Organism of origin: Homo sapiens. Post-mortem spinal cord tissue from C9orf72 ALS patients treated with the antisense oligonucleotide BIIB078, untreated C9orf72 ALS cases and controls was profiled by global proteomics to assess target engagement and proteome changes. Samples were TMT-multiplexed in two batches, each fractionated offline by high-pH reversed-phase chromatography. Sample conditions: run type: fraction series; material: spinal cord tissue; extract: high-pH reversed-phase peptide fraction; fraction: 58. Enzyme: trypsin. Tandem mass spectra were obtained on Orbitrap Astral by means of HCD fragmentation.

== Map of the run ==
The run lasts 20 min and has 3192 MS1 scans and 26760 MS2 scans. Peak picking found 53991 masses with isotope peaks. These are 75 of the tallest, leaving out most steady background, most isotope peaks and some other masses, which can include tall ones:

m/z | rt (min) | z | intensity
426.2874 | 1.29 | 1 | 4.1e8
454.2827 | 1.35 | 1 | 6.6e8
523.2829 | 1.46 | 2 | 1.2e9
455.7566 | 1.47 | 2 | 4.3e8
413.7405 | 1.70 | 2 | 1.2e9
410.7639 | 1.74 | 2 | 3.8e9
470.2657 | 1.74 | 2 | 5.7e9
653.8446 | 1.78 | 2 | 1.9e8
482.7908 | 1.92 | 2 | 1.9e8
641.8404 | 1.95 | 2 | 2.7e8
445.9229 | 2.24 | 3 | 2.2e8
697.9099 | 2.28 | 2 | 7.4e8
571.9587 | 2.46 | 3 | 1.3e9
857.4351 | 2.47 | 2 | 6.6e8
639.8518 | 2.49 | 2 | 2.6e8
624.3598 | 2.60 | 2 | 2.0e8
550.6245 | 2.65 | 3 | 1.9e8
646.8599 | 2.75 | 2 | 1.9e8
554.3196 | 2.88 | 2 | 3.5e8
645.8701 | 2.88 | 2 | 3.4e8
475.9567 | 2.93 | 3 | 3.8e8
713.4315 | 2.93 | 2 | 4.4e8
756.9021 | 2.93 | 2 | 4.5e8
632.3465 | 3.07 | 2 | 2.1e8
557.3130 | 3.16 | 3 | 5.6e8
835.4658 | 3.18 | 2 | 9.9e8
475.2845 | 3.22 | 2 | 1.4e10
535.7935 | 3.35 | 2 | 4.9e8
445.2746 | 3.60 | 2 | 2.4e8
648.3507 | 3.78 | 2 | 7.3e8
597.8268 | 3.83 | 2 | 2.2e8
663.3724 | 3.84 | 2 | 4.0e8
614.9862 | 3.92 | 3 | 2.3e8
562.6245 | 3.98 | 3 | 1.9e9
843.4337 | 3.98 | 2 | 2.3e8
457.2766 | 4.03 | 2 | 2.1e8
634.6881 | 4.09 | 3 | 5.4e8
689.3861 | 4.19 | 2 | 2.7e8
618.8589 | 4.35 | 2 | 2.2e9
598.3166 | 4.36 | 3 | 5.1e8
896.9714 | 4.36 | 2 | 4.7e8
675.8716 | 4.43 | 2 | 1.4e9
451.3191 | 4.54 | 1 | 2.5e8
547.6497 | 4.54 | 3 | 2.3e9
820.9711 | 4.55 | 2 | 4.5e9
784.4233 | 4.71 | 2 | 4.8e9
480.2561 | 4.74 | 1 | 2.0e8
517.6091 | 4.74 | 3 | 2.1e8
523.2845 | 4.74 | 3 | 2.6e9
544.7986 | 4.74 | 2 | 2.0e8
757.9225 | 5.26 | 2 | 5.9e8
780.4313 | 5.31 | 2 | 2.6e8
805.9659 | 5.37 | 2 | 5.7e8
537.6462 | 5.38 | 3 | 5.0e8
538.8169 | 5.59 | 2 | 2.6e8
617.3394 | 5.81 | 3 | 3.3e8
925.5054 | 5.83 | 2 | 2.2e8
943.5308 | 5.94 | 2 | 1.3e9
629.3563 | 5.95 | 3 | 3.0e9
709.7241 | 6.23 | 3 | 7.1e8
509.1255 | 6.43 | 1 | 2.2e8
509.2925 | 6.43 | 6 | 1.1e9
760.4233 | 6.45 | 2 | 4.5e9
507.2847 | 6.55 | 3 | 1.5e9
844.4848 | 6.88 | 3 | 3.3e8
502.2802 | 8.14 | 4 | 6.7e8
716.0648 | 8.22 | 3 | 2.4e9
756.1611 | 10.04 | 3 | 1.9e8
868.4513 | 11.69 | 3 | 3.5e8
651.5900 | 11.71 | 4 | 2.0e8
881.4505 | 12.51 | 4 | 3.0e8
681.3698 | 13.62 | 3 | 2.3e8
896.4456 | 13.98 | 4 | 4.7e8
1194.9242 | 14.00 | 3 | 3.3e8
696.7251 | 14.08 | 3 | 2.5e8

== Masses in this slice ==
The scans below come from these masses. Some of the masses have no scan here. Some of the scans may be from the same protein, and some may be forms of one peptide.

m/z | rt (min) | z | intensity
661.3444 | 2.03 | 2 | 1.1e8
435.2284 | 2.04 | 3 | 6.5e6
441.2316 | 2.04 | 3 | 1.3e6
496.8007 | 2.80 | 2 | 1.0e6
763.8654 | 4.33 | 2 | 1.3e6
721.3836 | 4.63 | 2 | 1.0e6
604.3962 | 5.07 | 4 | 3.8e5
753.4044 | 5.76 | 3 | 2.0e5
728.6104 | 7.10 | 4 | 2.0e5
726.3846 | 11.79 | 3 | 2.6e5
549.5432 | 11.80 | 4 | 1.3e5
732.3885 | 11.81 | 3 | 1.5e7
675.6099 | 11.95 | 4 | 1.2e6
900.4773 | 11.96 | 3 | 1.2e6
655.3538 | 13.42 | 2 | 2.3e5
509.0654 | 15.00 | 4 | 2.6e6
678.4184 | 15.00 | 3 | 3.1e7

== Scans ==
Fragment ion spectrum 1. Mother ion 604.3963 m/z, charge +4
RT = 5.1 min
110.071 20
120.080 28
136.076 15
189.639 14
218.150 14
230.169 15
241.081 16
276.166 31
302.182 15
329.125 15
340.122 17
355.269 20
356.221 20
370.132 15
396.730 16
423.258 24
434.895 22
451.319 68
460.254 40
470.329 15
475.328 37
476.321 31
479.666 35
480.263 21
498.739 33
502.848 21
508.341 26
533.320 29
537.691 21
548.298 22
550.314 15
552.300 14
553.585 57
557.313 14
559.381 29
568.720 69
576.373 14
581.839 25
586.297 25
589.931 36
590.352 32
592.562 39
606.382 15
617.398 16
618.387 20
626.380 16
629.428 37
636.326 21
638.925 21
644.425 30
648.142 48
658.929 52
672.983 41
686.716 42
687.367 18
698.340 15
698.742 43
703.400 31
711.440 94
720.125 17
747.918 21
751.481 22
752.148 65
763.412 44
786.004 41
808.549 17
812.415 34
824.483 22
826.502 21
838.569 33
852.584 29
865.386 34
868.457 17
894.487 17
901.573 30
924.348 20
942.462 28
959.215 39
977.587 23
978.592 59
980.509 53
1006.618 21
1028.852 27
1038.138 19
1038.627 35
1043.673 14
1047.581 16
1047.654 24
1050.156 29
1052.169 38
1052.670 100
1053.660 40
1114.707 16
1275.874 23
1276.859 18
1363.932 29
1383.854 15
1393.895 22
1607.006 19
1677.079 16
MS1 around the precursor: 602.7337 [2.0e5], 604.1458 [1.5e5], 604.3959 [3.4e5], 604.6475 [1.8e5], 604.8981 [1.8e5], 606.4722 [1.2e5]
Identified fragments: 451.319 y_1 | 711.440 y_3 | 356.221 y_3 2+ | 978.592 y_6 | 1607.006 y_9 | 808.549 b_2 | 502.848 b_4 2+ | 479.666 b_5 3+ | 852.584 b_8 2+ | 568.720 b_8 3+ | 1393.895 y_7-NH3 | 136.076 immonium Y
Proposed sequence: (tmtpro)-K(tmtpro)APVK(tmtpro)PGIPYK(tmtpro), 90%

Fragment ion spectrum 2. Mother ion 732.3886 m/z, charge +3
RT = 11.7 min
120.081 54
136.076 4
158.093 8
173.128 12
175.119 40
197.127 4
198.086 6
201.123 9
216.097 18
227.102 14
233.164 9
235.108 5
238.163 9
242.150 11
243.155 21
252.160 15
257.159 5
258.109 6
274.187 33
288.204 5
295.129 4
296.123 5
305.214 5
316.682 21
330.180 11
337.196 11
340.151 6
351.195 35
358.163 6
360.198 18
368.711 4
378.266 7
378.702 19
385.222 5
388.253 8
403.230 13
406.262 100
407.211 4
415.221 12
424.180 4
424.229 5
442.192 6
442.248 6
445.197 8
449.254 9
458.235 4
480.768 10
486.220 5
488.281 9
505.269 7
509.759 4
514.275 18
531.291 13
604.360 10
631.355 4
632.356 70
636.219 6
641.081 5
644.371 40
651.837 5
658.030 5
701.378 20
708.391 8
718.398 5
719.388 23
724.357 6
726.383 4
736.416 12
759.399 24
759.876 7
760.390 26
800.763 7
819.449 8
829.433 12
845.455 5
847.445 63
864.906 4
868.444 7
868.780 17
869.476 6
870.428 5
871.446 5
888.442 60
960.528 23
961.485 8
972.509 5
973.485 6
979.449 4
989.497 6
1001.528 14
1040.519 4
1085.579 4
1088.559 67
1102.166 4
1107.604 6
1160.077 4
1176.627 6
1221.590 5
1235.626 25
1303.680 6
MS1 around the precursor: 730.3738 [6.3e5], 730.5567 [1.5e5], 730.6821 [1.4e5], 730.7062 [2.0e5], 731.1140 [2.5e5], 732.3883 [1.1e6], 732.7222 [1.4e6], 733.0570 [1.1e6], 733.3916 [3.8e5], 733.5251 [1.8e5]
Identified fragments: 175.119 y_1 | 274.187 y_2 | 403.230 y_3 | 531.291 y_4 | 644.371 y_5 | 759.399 y_6 | 888.442 y_7 | 1001.528 y_8 | 1088.559 y_9 | 1235.626 y_10 | 406.262 b_1 | 632.356 b_3 | 719.388 b_4 | 847.445 b_5 | 960.528 b_6 | 1107.604 b_7 | 158.093 y_1-NH3 | 257.159 y_2-NH3 | 385.222 y_3-H2O | 870.428 y_7-H2O | 701.378 b_4-H2O | 829.433 b_5-H2O | 1176.627 b_8-H2O | 378.266 a_1 | 604.360 a_3 | 819.449 a_5 | 726.383 precursor-H2O 3+ | 173.128 internal-SI-CO | 198.086 internal-SQ-H2O | 201.123 internal-SI | 216.097 internal-SQ | 227.102 internal-PE | 235.108 internal-FS | 242.150 internal-QL | 258.109 internal-QE | 340.151 internal-IED-H2O | 358.163 internal-IED | 442.192 internal-PESQ | 486.220 internal-EDIQ | 120.081 immonium F | 305.214 tag ion
Proposed sequence: (tmtpro)-TPESQLFSIEDIQEVR, 99%

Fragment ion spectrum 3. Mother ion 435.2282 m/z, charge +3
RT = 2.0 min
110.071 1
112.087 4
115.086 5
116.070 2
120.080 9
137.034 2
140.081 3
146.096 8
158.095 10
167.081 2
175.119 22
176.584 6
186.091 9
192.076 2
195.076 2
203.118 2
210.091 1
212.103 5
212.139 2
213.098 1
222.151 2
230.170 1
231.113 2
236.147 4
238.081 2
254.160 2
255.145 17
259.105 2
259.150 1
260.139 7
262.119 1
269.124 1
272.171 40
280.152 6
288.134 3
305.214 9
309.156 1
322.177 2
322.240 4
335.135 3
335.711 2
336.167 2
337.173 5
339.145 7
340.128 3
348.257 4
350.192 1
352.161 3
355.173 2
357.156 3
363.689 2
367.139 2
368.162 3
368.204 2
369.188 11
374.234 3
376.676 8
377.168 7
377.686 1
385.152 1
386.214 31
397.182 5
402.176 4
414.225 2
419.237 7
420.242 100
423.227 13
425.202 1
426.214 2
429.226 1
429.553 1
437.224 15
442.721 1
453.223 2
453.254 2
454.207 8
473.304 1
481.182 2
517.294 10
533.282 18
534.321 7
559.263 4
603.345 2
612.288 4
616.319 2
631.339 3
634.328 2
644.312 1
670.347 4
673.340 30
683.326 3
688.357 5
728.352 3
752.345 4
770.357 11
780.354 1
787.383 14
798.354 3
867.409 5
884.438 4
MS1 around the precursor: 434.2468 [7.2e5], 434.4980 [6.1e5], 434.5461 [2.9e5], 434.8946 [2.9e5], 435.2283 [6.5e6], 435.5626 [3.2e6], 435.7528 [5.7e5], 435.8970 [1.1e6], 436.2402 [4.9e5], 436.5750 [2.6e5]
Identified fragments: 175.119 y_1 | 272.171 y_2 | 386.214 y_3 | 533.282 y_4 | 616.319 y_5 | 673.340 y_6 | 337.173 y_6 2+ | 787.383 y_7 | 884.438 y_8 | 442.721 y_8 2+ | 420.242 b_1 | 517.294 b_2 | 631.339 b_3 | 688.357 b_4 | 158.095 y_1-NH3 | 254.160 y_2-H2O | 255.145 y_2-NH3 | 368.204 y_3-H2O | 369.188 y_3-NH3 | 770.357 y_7-NH3 | 867.409 y_8-NH3 | 670.347 b_4-H2O | 603.345 a_3 | 429.226 precursor-H2O 3+ | 429.553 precursor-NH3 3+ | 203.118 internal-T(-h2o)F-CO | 212.103 internal-PN | 231.113 internal-T(-h2o)F | 262.119 internal-FN | 269.124 internal-PNG | 288.134 internal-GT(-h2o)F | 352.161 internal-PNGT(-h2o) | 402.176 internal-NGT(-h2o)F | 112.087 immonium R-NH3 | 120.080 immonium F | 305.214 tag ion
Proposed sequence: (tmtpro)-DPNGT(-h2o)FNPR, 90%

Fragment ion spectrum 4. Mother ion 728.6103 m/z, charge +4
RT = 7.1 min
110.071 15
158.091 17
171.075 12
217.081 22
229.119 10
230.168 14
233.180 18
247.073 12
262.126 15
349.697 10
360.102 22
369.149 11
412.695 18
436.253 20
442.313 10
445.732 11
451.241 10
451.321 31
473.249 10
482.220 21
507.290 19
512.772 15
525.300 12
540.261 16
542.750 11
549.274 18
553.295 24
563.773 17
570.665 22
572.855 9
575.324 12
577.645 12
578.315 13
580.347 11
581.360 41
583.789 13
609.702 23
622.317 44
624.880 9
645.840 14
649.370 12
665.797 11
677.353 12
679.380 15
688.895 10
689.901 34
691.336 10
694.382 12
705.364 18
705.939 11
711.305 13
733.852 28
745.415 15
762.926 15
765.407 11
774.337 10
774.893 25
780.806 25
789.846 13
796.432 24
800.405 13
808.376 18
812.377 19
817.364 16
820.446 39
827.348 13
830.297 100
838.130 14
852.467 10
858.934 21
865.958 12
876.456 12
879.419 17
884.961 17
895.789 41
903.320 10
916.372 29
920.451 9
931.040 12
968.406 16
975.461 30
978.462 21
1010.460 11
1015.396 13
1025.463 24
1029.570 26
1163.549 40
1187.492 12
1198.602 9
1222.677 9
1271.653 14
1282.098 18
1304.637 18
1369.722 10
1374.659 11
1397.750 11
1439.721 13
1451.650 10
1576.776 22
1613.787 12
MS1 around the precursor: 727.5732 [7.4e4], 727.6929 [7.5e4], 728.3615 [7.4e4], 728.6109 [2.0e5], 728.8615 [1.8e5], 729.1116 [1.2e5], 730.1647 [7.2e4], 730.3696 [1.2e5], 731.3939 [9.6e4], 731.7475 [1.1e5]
Identified fragments: 451.321 y_1 | 442.313 y_2 2+ | 581.360 y_4 2+ | 624.880 y_5 2+ | 762.926 y_7 2+ | 820.446 y_8 2+ | 884.961 y_9 2+ | 436.253 b_1 | 507.290 b_2 | 622.317 b_3 | 876.456 y_9-NH3 2+ | 705.364 b_4-H2O | 879.419 b_6-H2O | 1010.460 b_7-H2O
Proposed sequence: (tmtpro)-MADTSSMDEDFESDYK(tmtpro)K(tmtpro), 99%

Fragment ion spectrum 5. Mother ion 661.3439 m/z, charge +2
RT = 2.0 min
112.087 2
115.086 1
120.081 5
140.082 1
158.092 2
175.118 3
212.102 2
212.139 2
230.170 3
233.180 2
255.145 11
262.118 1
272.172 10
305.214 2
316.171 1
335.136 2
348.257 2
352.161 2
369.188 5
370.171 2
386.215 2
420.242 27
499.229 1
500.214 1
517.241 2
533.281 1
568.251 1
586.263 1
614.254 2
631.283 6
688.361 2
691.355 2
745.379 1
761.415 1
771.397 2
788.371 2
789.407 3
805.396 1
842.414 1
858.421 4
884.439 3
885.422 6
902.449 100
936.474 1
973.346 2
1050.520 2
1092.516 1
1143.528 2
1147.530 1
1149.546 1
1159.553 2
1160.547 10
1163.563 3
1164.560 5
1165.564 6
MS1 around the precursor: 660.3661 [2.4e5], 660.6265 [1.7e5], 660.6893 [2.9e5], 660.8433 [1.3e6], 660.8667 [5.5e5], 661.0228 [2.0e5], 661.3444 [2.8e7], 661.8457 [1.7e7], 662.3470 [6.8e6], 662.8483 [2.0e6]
Compared with scan 3, this peptide measures about 18.01 Da heavier. Recurring here: that scan's b_1, b_4, y_1, y_2, y_3 and y_4. Shifted by that mass: that scan's y_6 to 691.355, y_7 to 805.396, y_8 to 902.449.
Identified fragments: 175.118 y_1 | 272.172 y_2 | 386.215 y_3 | 533.281 y_4 | 691.355 y_6 | 805.396 y_7 | 902.449 y_8 | 420.242 b_1 | 688.361 b_4 | 789.407 b_5 | 936.474 b_6 | 1050.520 b_7 | 158.092 y_1-NH3 | 255.145 y_2-NH3 | 369.188 y_3-NH3 | 788.371 y_7-NH3 | 884.439 y_8-H2O | 885.422 y_8-NH3 | 771.397 b_5-H2O | 761.415 a_5 | 212.102 internal-PN | 262.118 internal-FN | 370.171 internal-PNGT | 517.241 internal-PNGTF | 631.283 internal-PNGTFN | 112.087 immonium R-NH3 | 120.081 immonium F | 305.214 tag ion
Proposed sequence: (tmtpro)-DPNGTFNPR, 99%

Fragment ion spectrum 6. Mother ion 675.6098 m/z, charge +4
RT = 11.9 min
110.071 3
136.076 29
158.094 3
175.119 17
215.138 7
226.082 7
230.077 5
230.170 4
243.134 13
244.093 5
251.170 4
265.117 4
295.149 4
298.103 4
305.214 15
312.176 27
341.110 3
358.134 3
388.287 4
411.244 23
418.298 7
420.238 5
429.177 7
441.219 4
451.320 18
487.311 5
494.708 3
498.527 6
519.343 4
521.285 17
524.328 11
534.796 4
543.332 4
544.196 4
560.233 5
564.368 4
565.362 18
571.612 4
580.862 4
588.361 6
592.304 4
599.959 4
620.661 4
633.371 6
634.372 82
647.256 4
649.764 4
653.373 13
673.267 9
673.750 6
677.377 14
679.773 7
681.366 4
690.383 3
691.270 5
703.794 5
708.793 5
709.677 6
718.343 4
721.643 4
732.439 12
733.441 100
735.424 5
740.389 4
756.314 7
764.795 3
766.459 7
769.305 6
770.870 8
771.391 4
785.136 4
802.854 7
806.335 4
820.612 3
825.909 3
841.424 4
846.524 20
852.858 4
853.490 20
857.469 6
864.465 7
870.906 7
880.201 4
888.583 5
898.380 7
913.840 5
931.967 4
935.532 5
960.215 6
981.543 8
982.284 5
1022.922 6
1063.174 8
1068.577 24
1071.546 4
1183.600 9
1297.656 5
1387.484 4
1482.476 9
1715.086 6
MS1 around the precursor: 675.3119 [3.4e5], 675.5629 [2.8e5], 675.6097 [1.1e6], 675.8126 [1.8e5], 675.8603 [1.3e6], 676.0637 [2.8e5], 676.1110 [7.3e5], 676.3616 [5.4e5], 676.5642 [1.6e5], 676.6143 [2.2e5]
Identified fragments: 175.119 y_1 | 312.176 y_2 | 411.244 y_3 | 524.328 y_4 | 653.373 y_5 | 766.459 y_6 | 853.490 y_7 | 981.543 y_8 | 1068.577 y_9 | 534.796 y_9 2+ | 1183.600 y_10 | 592.304 y_10 2+ | 1297.656 y_11 | 770.870 y_13 2+ | 870.906 y_15 2+ | 418.298 b_1 | 519.343 b_2 | 634.372 b_3 | 733.441 b_4 | 846.524 b_5 | 158.094 y_1-NH3 | 295.149 y_2-NH3 | 215.138 internal-LE-CO | 230.077 internal-ND | 243.134 internal-LE | 244.093 internal-DQ | 358.134 internal-DQN | 110.071 immonium H | 305.214 tag ion
Proposed sequence: (tmtpro)-LTDVILEADQNDSQSLELVHR, 99%

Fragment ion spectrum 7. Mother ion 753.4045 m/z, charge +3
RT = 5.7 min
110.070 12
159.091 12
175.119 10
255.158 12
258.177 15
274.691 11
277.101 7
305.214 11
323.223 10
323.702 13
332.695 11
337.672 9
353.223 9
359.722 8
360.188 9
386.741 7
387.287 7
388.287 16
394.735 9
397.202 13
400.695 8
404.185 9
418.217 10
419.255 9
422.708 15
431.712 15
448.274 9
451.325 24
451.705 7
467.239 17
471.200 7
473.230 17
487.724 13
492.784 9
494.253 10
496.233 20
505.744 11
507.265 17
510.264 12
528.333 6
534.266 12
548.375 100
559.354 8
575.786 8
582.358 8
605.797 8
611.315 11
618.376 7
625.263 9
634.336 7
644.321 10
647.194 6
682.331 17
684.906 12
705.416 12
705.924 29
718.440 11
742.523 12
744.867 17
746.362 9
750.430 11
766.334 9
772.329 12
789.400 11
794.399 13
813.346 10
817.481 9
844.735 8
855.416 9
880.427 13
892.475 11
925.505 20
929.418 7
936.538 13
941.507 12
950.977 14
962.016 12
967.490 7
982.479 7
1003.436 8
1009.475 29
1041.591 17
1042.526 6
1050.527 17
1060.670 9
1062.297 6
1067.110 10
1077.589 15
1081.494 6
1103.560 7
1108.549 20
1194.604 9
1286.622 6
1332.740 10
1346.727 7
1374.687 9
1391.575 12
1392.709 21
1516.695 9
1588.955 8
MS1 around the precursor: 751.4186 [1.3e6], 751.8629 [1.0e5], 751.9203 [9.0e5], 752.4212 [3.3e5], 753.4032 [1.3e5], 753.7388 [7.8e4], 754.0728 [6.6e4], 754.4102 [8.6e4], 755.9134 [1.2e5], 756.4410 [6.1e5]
Identified fragments: 451.325 y_1 | 548.375 y_2 | 274.691 y_2 2+ | 750.430 y_4 | 936.538 y_6 | 419.255 b_1 | 880.427 b_6 | 1009.475 b_7 | 1108.549 b_8 | 1392.709 b_11-NH3 | 305.214 tag ion
Proposed sequence: (tmtpro)-NETSGSEVLTSVSDPK(tmtpro), 99%

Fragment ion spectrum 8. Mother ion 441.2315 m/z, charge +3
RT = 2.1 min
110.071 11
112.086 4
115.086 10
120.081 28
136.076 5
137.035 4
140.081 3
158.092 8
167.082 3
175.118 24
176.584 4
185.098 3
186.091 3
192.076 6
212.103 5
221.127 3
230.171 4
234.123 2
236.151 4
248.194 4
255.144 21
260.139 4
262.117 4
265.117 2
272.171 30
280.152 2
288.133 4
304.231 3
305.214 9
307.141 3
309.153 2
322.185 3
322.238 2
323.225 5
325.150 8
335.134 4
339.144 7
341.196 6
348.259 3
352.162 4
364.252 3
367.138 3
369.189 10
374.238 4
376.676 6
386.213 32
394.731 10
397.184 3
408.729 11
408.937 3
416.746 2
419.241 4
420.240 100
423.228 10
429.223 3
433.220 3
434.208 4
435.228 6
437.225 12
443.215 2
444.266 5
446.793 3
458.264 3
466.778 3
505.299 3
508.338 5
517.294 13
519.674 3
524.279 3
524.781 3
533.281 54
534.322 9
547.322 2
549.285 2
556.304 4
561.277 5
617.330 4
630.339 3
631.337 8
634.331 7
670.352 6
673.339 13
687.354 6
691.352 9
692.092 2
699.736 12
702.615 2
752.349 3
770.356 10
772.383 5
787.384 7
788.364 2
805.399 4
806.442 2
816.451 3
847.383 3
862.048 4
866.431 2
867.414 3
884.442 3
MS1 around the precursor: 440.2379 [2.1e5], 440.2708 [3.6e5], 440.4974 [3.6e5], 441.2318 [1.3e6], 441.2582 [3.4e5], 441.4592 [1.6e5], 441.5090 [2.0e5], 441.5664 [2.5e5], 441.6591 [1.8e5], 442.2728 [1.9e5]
Same neutral mass as scan 5, at another charge and at about the same time. Shared peaks include scan 5's b_1, y_1, y_2, y_3, y_4, y_6 and y_7.
Identified fragments: 175.118 y_1 | 272.171 y_2 | 386.213 y_3 | 533.281 y_4 | 634.331 y_5 | 691.352 y_6 | 805.399 y_7 | 420.240 b_1 | 517.294 b_2 | 631.337 b_3 | 158.092 y_1-NH3 | 255.144 y_2-NH3 | 369.189 y_3-NH3 | 185.098 y_3-NH3 2+ | 309.153 y_5-NH3 2+ | 673.339 y_6-H2O | 787.384 y_7-H2O | 788.364 y_7-NH3 | 884.442 y_8-H2O | 443.215 y_8-NH3 2+ | 670.352 b_4-H2O | 772.383 b_5-NH3 | 435.228 precursor-H2O 3+ | 212.103 internal-PN | 234.123 internal-FN-CO | 262.117 internal-FN | 112.086 immonium R-NH3 | 120.081 immonium F | 305.214 tag ion
Proposed sequence: (tmtpro)-DPNGTFNPR, 99%

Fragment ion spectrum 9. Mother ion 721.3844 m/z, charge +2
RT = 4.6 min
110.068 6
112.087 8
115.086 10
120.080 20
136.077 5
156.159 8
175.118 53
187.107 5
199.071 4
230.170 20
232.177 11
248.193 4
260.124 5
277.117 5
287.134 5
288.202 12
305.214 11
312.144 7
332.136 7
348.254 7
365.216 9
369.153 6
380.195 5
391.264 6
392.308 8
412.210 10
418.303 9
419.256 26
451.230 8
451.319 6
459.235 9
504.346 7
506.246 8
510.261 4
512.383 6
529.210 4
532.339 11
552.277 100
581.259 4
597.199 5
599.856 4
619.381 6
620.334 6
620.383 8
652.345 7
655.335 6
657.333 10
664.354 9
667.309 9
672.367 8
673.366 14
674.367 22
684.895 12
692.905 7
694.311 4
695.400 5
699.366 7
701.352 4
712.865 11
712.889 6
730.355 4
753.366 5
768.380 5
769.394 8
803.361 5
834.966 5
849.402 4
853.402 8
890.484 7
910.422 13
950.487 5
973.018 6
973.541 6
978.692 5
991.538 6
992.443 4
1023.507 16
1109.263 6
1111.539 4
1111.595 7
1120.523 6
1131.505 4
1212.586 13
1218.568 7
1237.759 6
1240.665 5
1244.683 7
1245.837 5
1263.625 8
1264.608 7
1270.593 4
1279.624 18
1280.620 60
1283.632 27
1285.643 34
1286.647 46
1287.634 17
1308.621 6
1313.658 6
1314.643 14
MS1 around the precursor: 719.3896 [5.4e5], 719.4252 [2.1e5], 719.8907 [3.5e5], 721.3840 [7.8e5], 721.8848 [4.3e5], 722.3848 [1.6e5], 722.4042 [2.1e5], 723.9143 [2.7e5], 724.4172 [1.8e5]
Identified fragments: 175.118 y_1 | 451.230 y_3 | 552.277 y_4 | 667.309 y_5 | 853.402 y_7 | 910.422 y_8 | 1023.507 y_9 | 419.256 b_1 | 532.339 b_2 | 890.484 b_6 | 991.538 b_7 | 287.134 y_2-NH3 | 391.264 a_1 | 504.346 a_2 | 712.865 precursor-NH3 2+ | 112.087 immonium R-NH3 | 120.080 immonium F | 305.214 tag ion
Proposed sequence: (tmtpro)-NIGSVDTFER, 99%

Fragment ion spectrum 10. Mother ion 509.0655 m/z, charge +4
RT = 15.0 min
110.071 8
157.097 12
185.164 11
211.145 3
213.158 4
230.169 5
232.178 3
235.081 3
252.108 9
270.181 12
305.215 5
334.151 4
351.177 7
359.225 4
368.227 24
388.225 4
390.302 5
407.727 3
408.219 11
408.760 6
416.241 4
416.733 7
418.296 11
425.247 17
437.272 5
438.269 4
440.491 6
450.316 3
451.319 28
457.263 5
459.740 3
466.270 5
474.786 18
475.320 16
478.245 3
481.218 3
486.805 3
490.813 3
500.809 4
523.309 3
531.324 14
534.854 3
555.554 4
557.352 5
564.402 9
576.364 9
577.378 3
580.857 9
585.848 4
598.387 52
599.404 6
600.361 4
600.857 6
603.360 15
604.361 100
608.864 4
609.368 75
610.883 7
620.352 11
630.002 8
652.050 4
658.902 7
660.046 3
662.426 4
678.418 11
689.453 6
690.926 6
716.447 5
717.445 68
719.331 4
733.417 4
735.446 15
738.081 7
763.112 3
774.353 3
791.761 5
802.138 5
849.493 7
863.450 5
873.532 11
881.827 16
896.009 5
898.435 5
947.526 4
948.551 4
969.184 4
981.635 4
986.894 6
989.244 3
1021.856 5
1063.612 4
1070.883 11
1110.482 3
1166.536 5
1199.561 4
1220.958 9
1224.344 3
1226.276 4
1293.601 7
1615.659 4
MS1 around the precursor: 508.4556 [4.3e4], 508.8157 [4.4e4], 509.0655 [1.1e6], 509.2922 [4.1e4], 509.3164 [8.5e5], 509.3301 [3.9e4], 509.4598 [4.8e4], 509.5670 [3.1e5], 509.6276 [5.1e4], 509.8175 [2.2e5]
Identified fragments: 451.319 y_1 | 598.387 y_2 | 735.446 y_3 | 368.227 y_3 2+ | 849.493 y_4 | 425.247 y_4 2+ | 948.551 y_5 | 474.786 y_5 2+ | 531.324 y_6 2+ | 580.857 y_7 2+ | 609.368 y_8 2+ | 658.902 y_9 2+ | 418.296 b_1 | 475.320 b_2 | 604.361 b_3 | 717.445 b_4 | 873.532 b_6 | 416.733 y_4-NH3 2+ | 466.270 y_5-NH3 2+ | 600.857 y_8-NH3 2+ | 390.302 a_1 | 576.364 a_3 | 689.453 a_4 | 678.418 precursor 3+ | 157.097 internal-VG | 185.164 internal-LV-CO | 213.158 internal-LV | 252.108 internal-NH | 270.181 internal-LVG | 351.177 internal-VNH | 110.071 immonium H | 305.215 tag ion
Proposed sequence: (tmtpro)-IGELVGVLVNHFK(tmtpro), 99%

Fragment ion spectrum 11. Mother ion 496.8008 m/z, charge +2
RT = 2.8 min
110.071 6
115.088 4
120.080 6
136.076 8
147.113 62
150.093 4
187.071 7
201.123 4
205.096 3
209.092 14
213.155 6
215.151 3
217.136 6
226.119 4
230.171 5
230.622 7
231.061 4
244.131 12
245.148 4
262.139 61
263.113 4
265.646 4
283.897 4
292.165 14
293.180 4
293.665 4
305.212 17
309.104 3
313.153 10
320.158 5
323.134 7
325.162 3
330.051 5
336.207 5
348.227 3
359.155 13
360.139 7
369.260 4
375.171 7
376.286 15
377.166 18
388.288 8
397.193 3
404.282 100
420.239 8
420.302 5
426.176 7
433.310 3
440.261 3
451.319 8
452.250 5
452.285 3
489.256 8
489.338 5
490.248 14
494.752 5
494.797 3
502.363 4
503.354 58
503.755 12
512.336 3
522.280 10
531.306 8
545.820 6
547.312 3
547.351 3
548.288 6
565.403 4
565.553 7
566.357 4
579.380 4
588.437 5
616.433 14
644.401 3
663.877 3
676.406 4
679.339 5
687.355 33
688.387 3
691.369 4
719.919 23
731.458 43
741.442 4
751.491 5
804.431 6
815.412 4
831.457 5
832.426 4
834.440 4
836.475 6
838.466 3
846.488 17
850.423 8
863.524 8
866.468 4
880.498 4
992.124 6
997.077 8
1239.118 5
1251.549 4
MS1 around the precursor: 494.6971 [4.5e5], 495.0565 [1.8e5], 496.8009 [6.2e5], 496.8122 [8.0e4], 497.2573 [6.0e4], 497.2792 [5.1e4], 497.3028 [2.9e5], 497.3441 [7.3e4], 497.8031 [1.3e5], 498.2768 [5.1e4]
Identified fragments: 262.139 y_3 | 377.166 y_4 | 490.248 y_5 | 404.282 b_1 | 503.354 b_2 | 616.433 b_3 | 731.458 b_4 | 244.131 y_3-H2O | 359.155 y_4-H2O | 376.286 a_1 | 588.437 a_3 | 305.212 tag ion
Proposed sequence: (tmtpro)-VVLDVGS, 70% or none of these, 30%

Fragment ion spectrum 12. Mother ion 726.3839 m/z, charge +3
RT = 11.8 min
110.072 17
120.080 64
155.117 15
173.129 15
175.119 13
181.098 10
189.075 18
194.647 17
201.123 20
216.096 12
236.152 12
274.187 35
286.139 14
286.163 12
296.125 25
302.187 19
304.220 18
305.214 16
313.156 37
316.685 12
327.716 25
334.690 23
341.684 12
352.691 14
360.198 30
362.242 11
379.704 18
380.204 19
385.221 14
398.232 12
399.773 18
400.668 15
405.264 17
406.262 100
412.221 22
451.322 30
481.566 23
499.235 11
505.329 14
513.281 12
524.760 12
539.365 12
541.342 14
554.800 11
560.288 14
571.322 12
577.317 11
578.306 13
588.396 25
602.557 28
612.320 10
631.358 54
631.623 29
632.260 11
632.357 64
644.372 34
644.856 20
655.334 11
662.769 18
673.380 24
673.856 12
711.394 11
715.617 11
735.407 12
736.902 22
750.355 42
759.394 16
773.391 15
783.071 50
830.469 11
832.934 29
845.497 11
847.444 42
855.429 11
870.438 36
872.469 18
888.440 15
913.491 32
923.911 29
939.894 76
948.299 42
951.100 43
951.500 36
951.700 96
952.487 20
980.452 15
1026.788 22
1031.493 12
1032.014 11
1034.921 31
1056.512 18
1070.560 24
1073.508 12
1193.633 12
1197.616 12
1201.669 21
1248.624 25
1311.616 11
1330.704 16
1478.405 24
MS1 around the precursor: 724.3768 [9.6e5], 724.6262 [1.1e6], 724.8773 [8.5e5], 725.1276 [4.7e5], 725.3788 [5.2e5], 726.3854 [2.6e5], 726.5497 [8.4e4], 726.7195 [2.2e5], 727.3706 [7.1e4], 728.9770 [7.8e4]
Against scan 2, the neutral mass is about 18.01 Da lighter. The peaks in common include that scan's b_1, b_3, b_5, y_1, y_2, y_5, y_6 and y_7. Shifted by that mass: that scan's y_9 to 1070.560.
Identified fragments: 175.119 y_1 | 274.187 y_2 | 644.372 y_5 | 759.394 y_6 | 380.204 y_6 2+ | 888.440 y_7 | 1070.560 y_9 | 1330.704 y_11 | 773.391 y_13 2+ | 406.262 b_1 | 632.357 b_3 | 847.444 b_5 | 385.221 y_3-H2O | 513.281 y_4-H2O | 870.438 y_7-H2O | 120.080 immonium F | 305.214 tag ion
Proposed sequence: (tmtpro)-TPESQLFS(-h2o)IEDIQEVR, 70% or (tmtpro)-TPESQLFSIE(-h2o)DIQEVR, 15% or none of these, 15%
Same sequence; the site is what is uncertain.

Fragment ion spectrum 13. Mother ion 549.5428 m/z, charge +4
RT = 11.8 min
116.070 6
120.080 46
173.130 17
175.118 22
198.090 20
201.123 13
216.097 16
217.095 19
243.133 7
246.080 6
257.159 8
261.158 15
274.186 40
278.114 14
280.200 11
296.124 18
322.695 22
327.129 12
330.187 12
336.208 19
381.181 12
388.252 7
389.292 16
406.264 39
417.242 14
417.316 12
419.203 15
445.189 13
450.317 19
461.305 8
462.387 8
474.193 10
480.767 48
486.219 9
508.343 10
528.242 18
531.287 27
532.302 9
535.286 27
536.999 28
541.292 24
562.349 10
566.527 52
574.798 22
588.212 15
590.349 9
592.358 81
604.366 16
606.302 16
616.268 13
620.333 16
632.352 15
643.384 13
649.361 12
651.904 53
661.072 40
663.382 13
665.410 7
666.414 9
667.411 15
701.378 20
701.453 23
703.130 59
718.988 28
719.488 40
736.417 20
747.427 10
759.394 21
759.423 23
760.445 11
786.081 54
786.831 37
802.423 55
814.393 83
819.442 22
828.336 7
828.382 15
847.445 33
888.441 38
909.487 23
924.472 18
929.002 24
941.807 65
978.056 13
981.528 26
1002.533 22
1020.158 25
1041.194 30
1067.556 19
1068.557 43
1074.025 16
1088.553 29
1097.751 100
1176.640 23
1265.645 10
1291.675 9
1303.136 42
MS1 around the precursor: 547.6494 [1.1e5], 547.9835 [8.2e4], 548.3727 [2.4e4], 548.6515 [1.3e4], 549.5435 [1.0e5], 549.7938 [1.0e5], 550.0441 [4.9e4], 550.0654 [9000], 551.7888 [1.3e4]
The same neutral mass as scan 2, in a different charge state and at about the same time. Shared peaks include scan 2's b_3, b_5, y_1, y_2, y_4, y_6, y_7 and y_9.
Identified fragments: 175.118 y_1 | 274.186 y_2 | 531.287 y_4 | 759.394 y_6 | 888.441 y_7 | 1088.553 y_9 | 406.264 b_1 | 632.352 b_3 | 847.445 b_5 | 257.159 y_2-NH3 | 701.378 b_4-H2O | 604.366 a_3 | 120.080 immonium F
Proposed sequence: (tmtpro)-TPESQLFSIEDIQEVR, 99%

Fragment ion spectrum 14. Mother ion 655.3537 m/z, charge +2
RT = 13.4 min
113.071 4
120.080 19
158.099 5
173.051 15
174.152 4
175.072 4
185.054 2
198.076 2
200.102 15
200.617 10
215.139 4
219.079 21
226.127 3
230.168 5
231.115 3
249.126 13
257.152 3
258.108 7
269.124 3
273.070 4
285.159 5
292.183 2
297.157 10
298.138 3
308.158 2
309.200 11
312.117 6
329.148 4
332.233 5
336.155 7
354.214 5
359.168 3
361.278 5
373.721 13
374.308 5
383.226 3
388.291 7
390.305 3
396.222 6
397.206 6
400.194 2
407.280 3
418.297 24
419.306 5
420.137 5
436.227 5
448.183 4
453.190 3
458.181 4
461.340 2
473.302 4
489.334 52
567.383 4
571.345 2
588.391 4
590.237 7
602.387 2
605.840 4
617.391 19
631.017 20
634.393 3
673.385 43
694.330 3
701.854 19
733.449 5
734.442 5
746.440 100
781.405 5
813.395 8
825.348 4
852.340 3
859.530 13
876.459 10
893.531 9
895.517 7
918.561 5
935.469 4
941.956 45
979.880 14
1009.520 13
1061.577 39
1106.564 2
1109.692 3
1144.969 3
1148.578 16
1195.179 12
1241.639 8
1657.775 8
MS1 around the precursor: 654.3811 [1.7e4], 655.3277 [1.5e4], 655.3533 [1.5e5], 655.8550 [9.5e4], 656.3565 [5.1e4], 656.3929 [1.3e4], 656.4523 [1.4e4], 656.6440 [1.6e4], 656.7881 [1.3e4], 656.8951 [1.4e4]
Identified fragments: 249.126 y_2 | 418.297 b_1 | 489.334 b_2 | 617.391 b_3 | 746.440 b_4 | 1061.577 b_7 | 231.115 y_2-H2O | 390.305 a_1 | 461.340 a_2
Proposed sequence: (tmtpro)-LAQELSDMV, 99%

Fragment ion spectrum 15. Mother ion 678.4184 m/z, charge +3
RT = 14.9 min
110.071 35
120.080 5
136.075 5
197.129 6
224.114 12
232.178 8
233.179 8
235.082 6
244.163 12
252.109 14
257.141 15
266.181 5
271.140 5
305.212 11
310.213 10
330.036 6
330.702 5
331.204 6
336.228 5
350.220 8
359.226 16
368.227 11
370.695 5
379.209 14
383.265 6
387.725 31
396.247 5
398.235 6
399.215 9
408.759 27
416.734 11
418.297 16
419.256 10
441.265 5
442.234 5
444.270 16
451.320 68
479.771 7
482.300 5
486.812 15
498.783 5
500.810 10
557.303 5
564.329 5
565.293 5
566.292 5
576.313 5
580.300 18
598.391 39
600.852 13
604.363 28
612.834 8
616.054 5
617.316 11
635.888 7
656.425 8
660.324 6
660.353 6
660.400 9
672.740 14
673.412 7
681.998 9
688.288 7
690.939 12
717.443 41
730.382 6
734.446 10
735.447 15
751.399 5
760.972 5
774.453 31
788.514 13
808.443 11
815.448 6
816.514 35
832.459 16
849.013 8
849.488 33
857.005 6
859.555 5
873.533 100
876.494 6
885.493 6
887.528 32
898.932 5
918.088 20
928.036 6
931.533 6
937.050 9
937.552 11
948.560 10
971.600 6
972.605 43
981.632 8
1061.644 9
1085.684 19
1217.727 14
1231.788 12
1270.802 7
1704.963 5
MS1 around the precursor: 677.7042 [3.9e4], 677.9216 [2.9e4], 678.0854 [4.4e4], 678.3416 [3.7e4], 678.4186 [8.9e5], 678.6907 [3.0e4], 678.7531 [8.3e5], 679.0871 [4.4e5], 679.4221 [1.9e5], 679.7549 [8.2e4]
The same neutral mass as scan 10, at another charge and at about the same time. Recurring here: that scan's b_4, b_6, y_1, y_2, y_3, y_3 2+, y_4 and y_5.
Identified fragments: 451.320 y_1 | 598.391 y_2 | 735.447 y_3 | 368.227 y_3 2+ | 849.488 y_4 | 948.560 y_5 | 1061.644 y_6 | 1217.727 y_8 | 418.297 b_1 | 604.363 b_3 | 717.443 b_4 | 816.514 b_5 | 873.533 b_6 | 972.605 b_7 | 1085.684 b_8 | 832.459 y_4-NH3 | 416.734 y_4-NH3 2+ | 931.533 y_5-NH3 | 600.852 y_8-NH3 2+ | 788.514 a_5 | 672.740 precursor-NH3 3+ | 224.114 internal-NH-CO | 252.109 internal-NH | 110.071 immonium H | 120.080 immonium F | 305.212 tag ion
Proposed sequence: (tmtpro)-IGELVGVLVNHFK(tmtpro), 99%

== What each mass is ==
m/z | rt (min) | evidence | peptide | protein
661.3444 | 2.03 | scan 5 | (tmtpro)-DPNGTFNPR | PLCD1
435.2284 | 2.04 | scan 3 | (tmtpro)-DPNGT(-h2o)FNPR | PLCD1
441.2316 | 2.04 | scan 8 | (tmtpro)-DPNGTFNPR | PLCD1
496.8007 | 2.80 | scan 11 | (tmtpro)-VVLDVGS (uncertain) | PRMT1 (or a close relative), if the peptide is right
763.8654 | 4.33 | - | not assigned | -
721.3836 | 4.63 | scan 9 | (tmtpro)-NIGSVDTFER | AFG3L2
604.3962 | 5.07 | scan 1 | (tmtpro)-K(tmtpro)APVK(tmtpro)PGIPYK(tmtpro) | NNT
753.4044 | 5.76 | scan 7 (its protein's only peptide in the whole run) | (tmtpro)-NETSGSEVLTSVSDPK(tmtpro) | GABRB1 (rests on one peptide)
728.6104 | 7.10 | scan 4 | (tmtpro)-MADTSSMDEDFESDYK(tmtpro)K(tmtpro) | USP32
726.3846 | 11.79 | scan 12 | (tmtpro)-TPESQLFS(-h2o)IEDIQEVR (site uncertain) | PLCD1
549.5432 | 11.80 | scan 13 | (tmtpro)-TPESQLFSIEDIQEVR | PLCD1
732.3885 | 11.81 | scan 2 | (tmtpro)-TPESQLFSIEDIQEVR | PLCD1
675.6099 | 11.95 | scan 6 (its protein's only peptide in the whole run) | (tmtpro)-LTDVILEADQNDSQSLELVHR | ITPK1 (rests on one peptide)
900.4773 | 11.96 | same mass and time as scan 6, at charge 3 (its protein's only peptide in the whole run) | (tmtpro)-LTDVILEADQNDSQSLELVHR | ITPK1 (rests on one peptide)
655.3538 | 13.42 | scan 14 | (tmtpro)-LAQELSDMV | PLCD1
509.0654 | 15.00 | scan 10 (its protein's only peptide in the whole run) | (tmtpro)-IGELVGVLVNHFK(tmtpro) | MYO1D (rests on one peptide)
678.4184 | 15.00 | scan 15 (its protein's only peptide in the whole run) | (tmtpro)-IGELVGVLVNHFK(tmtpro) | MYO1D (rests on one peptide)

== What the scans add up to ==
- Scans 2, 3, 5, 8, 12, 13 and 14: 3 peptides of 1-phosphatidylinositol 4,5-bisphosphate phosphodiesterase delta-1 (PLCD1, P51178). These scans cover residues 61-76, 488-496 and 610-618 of its 756 residues.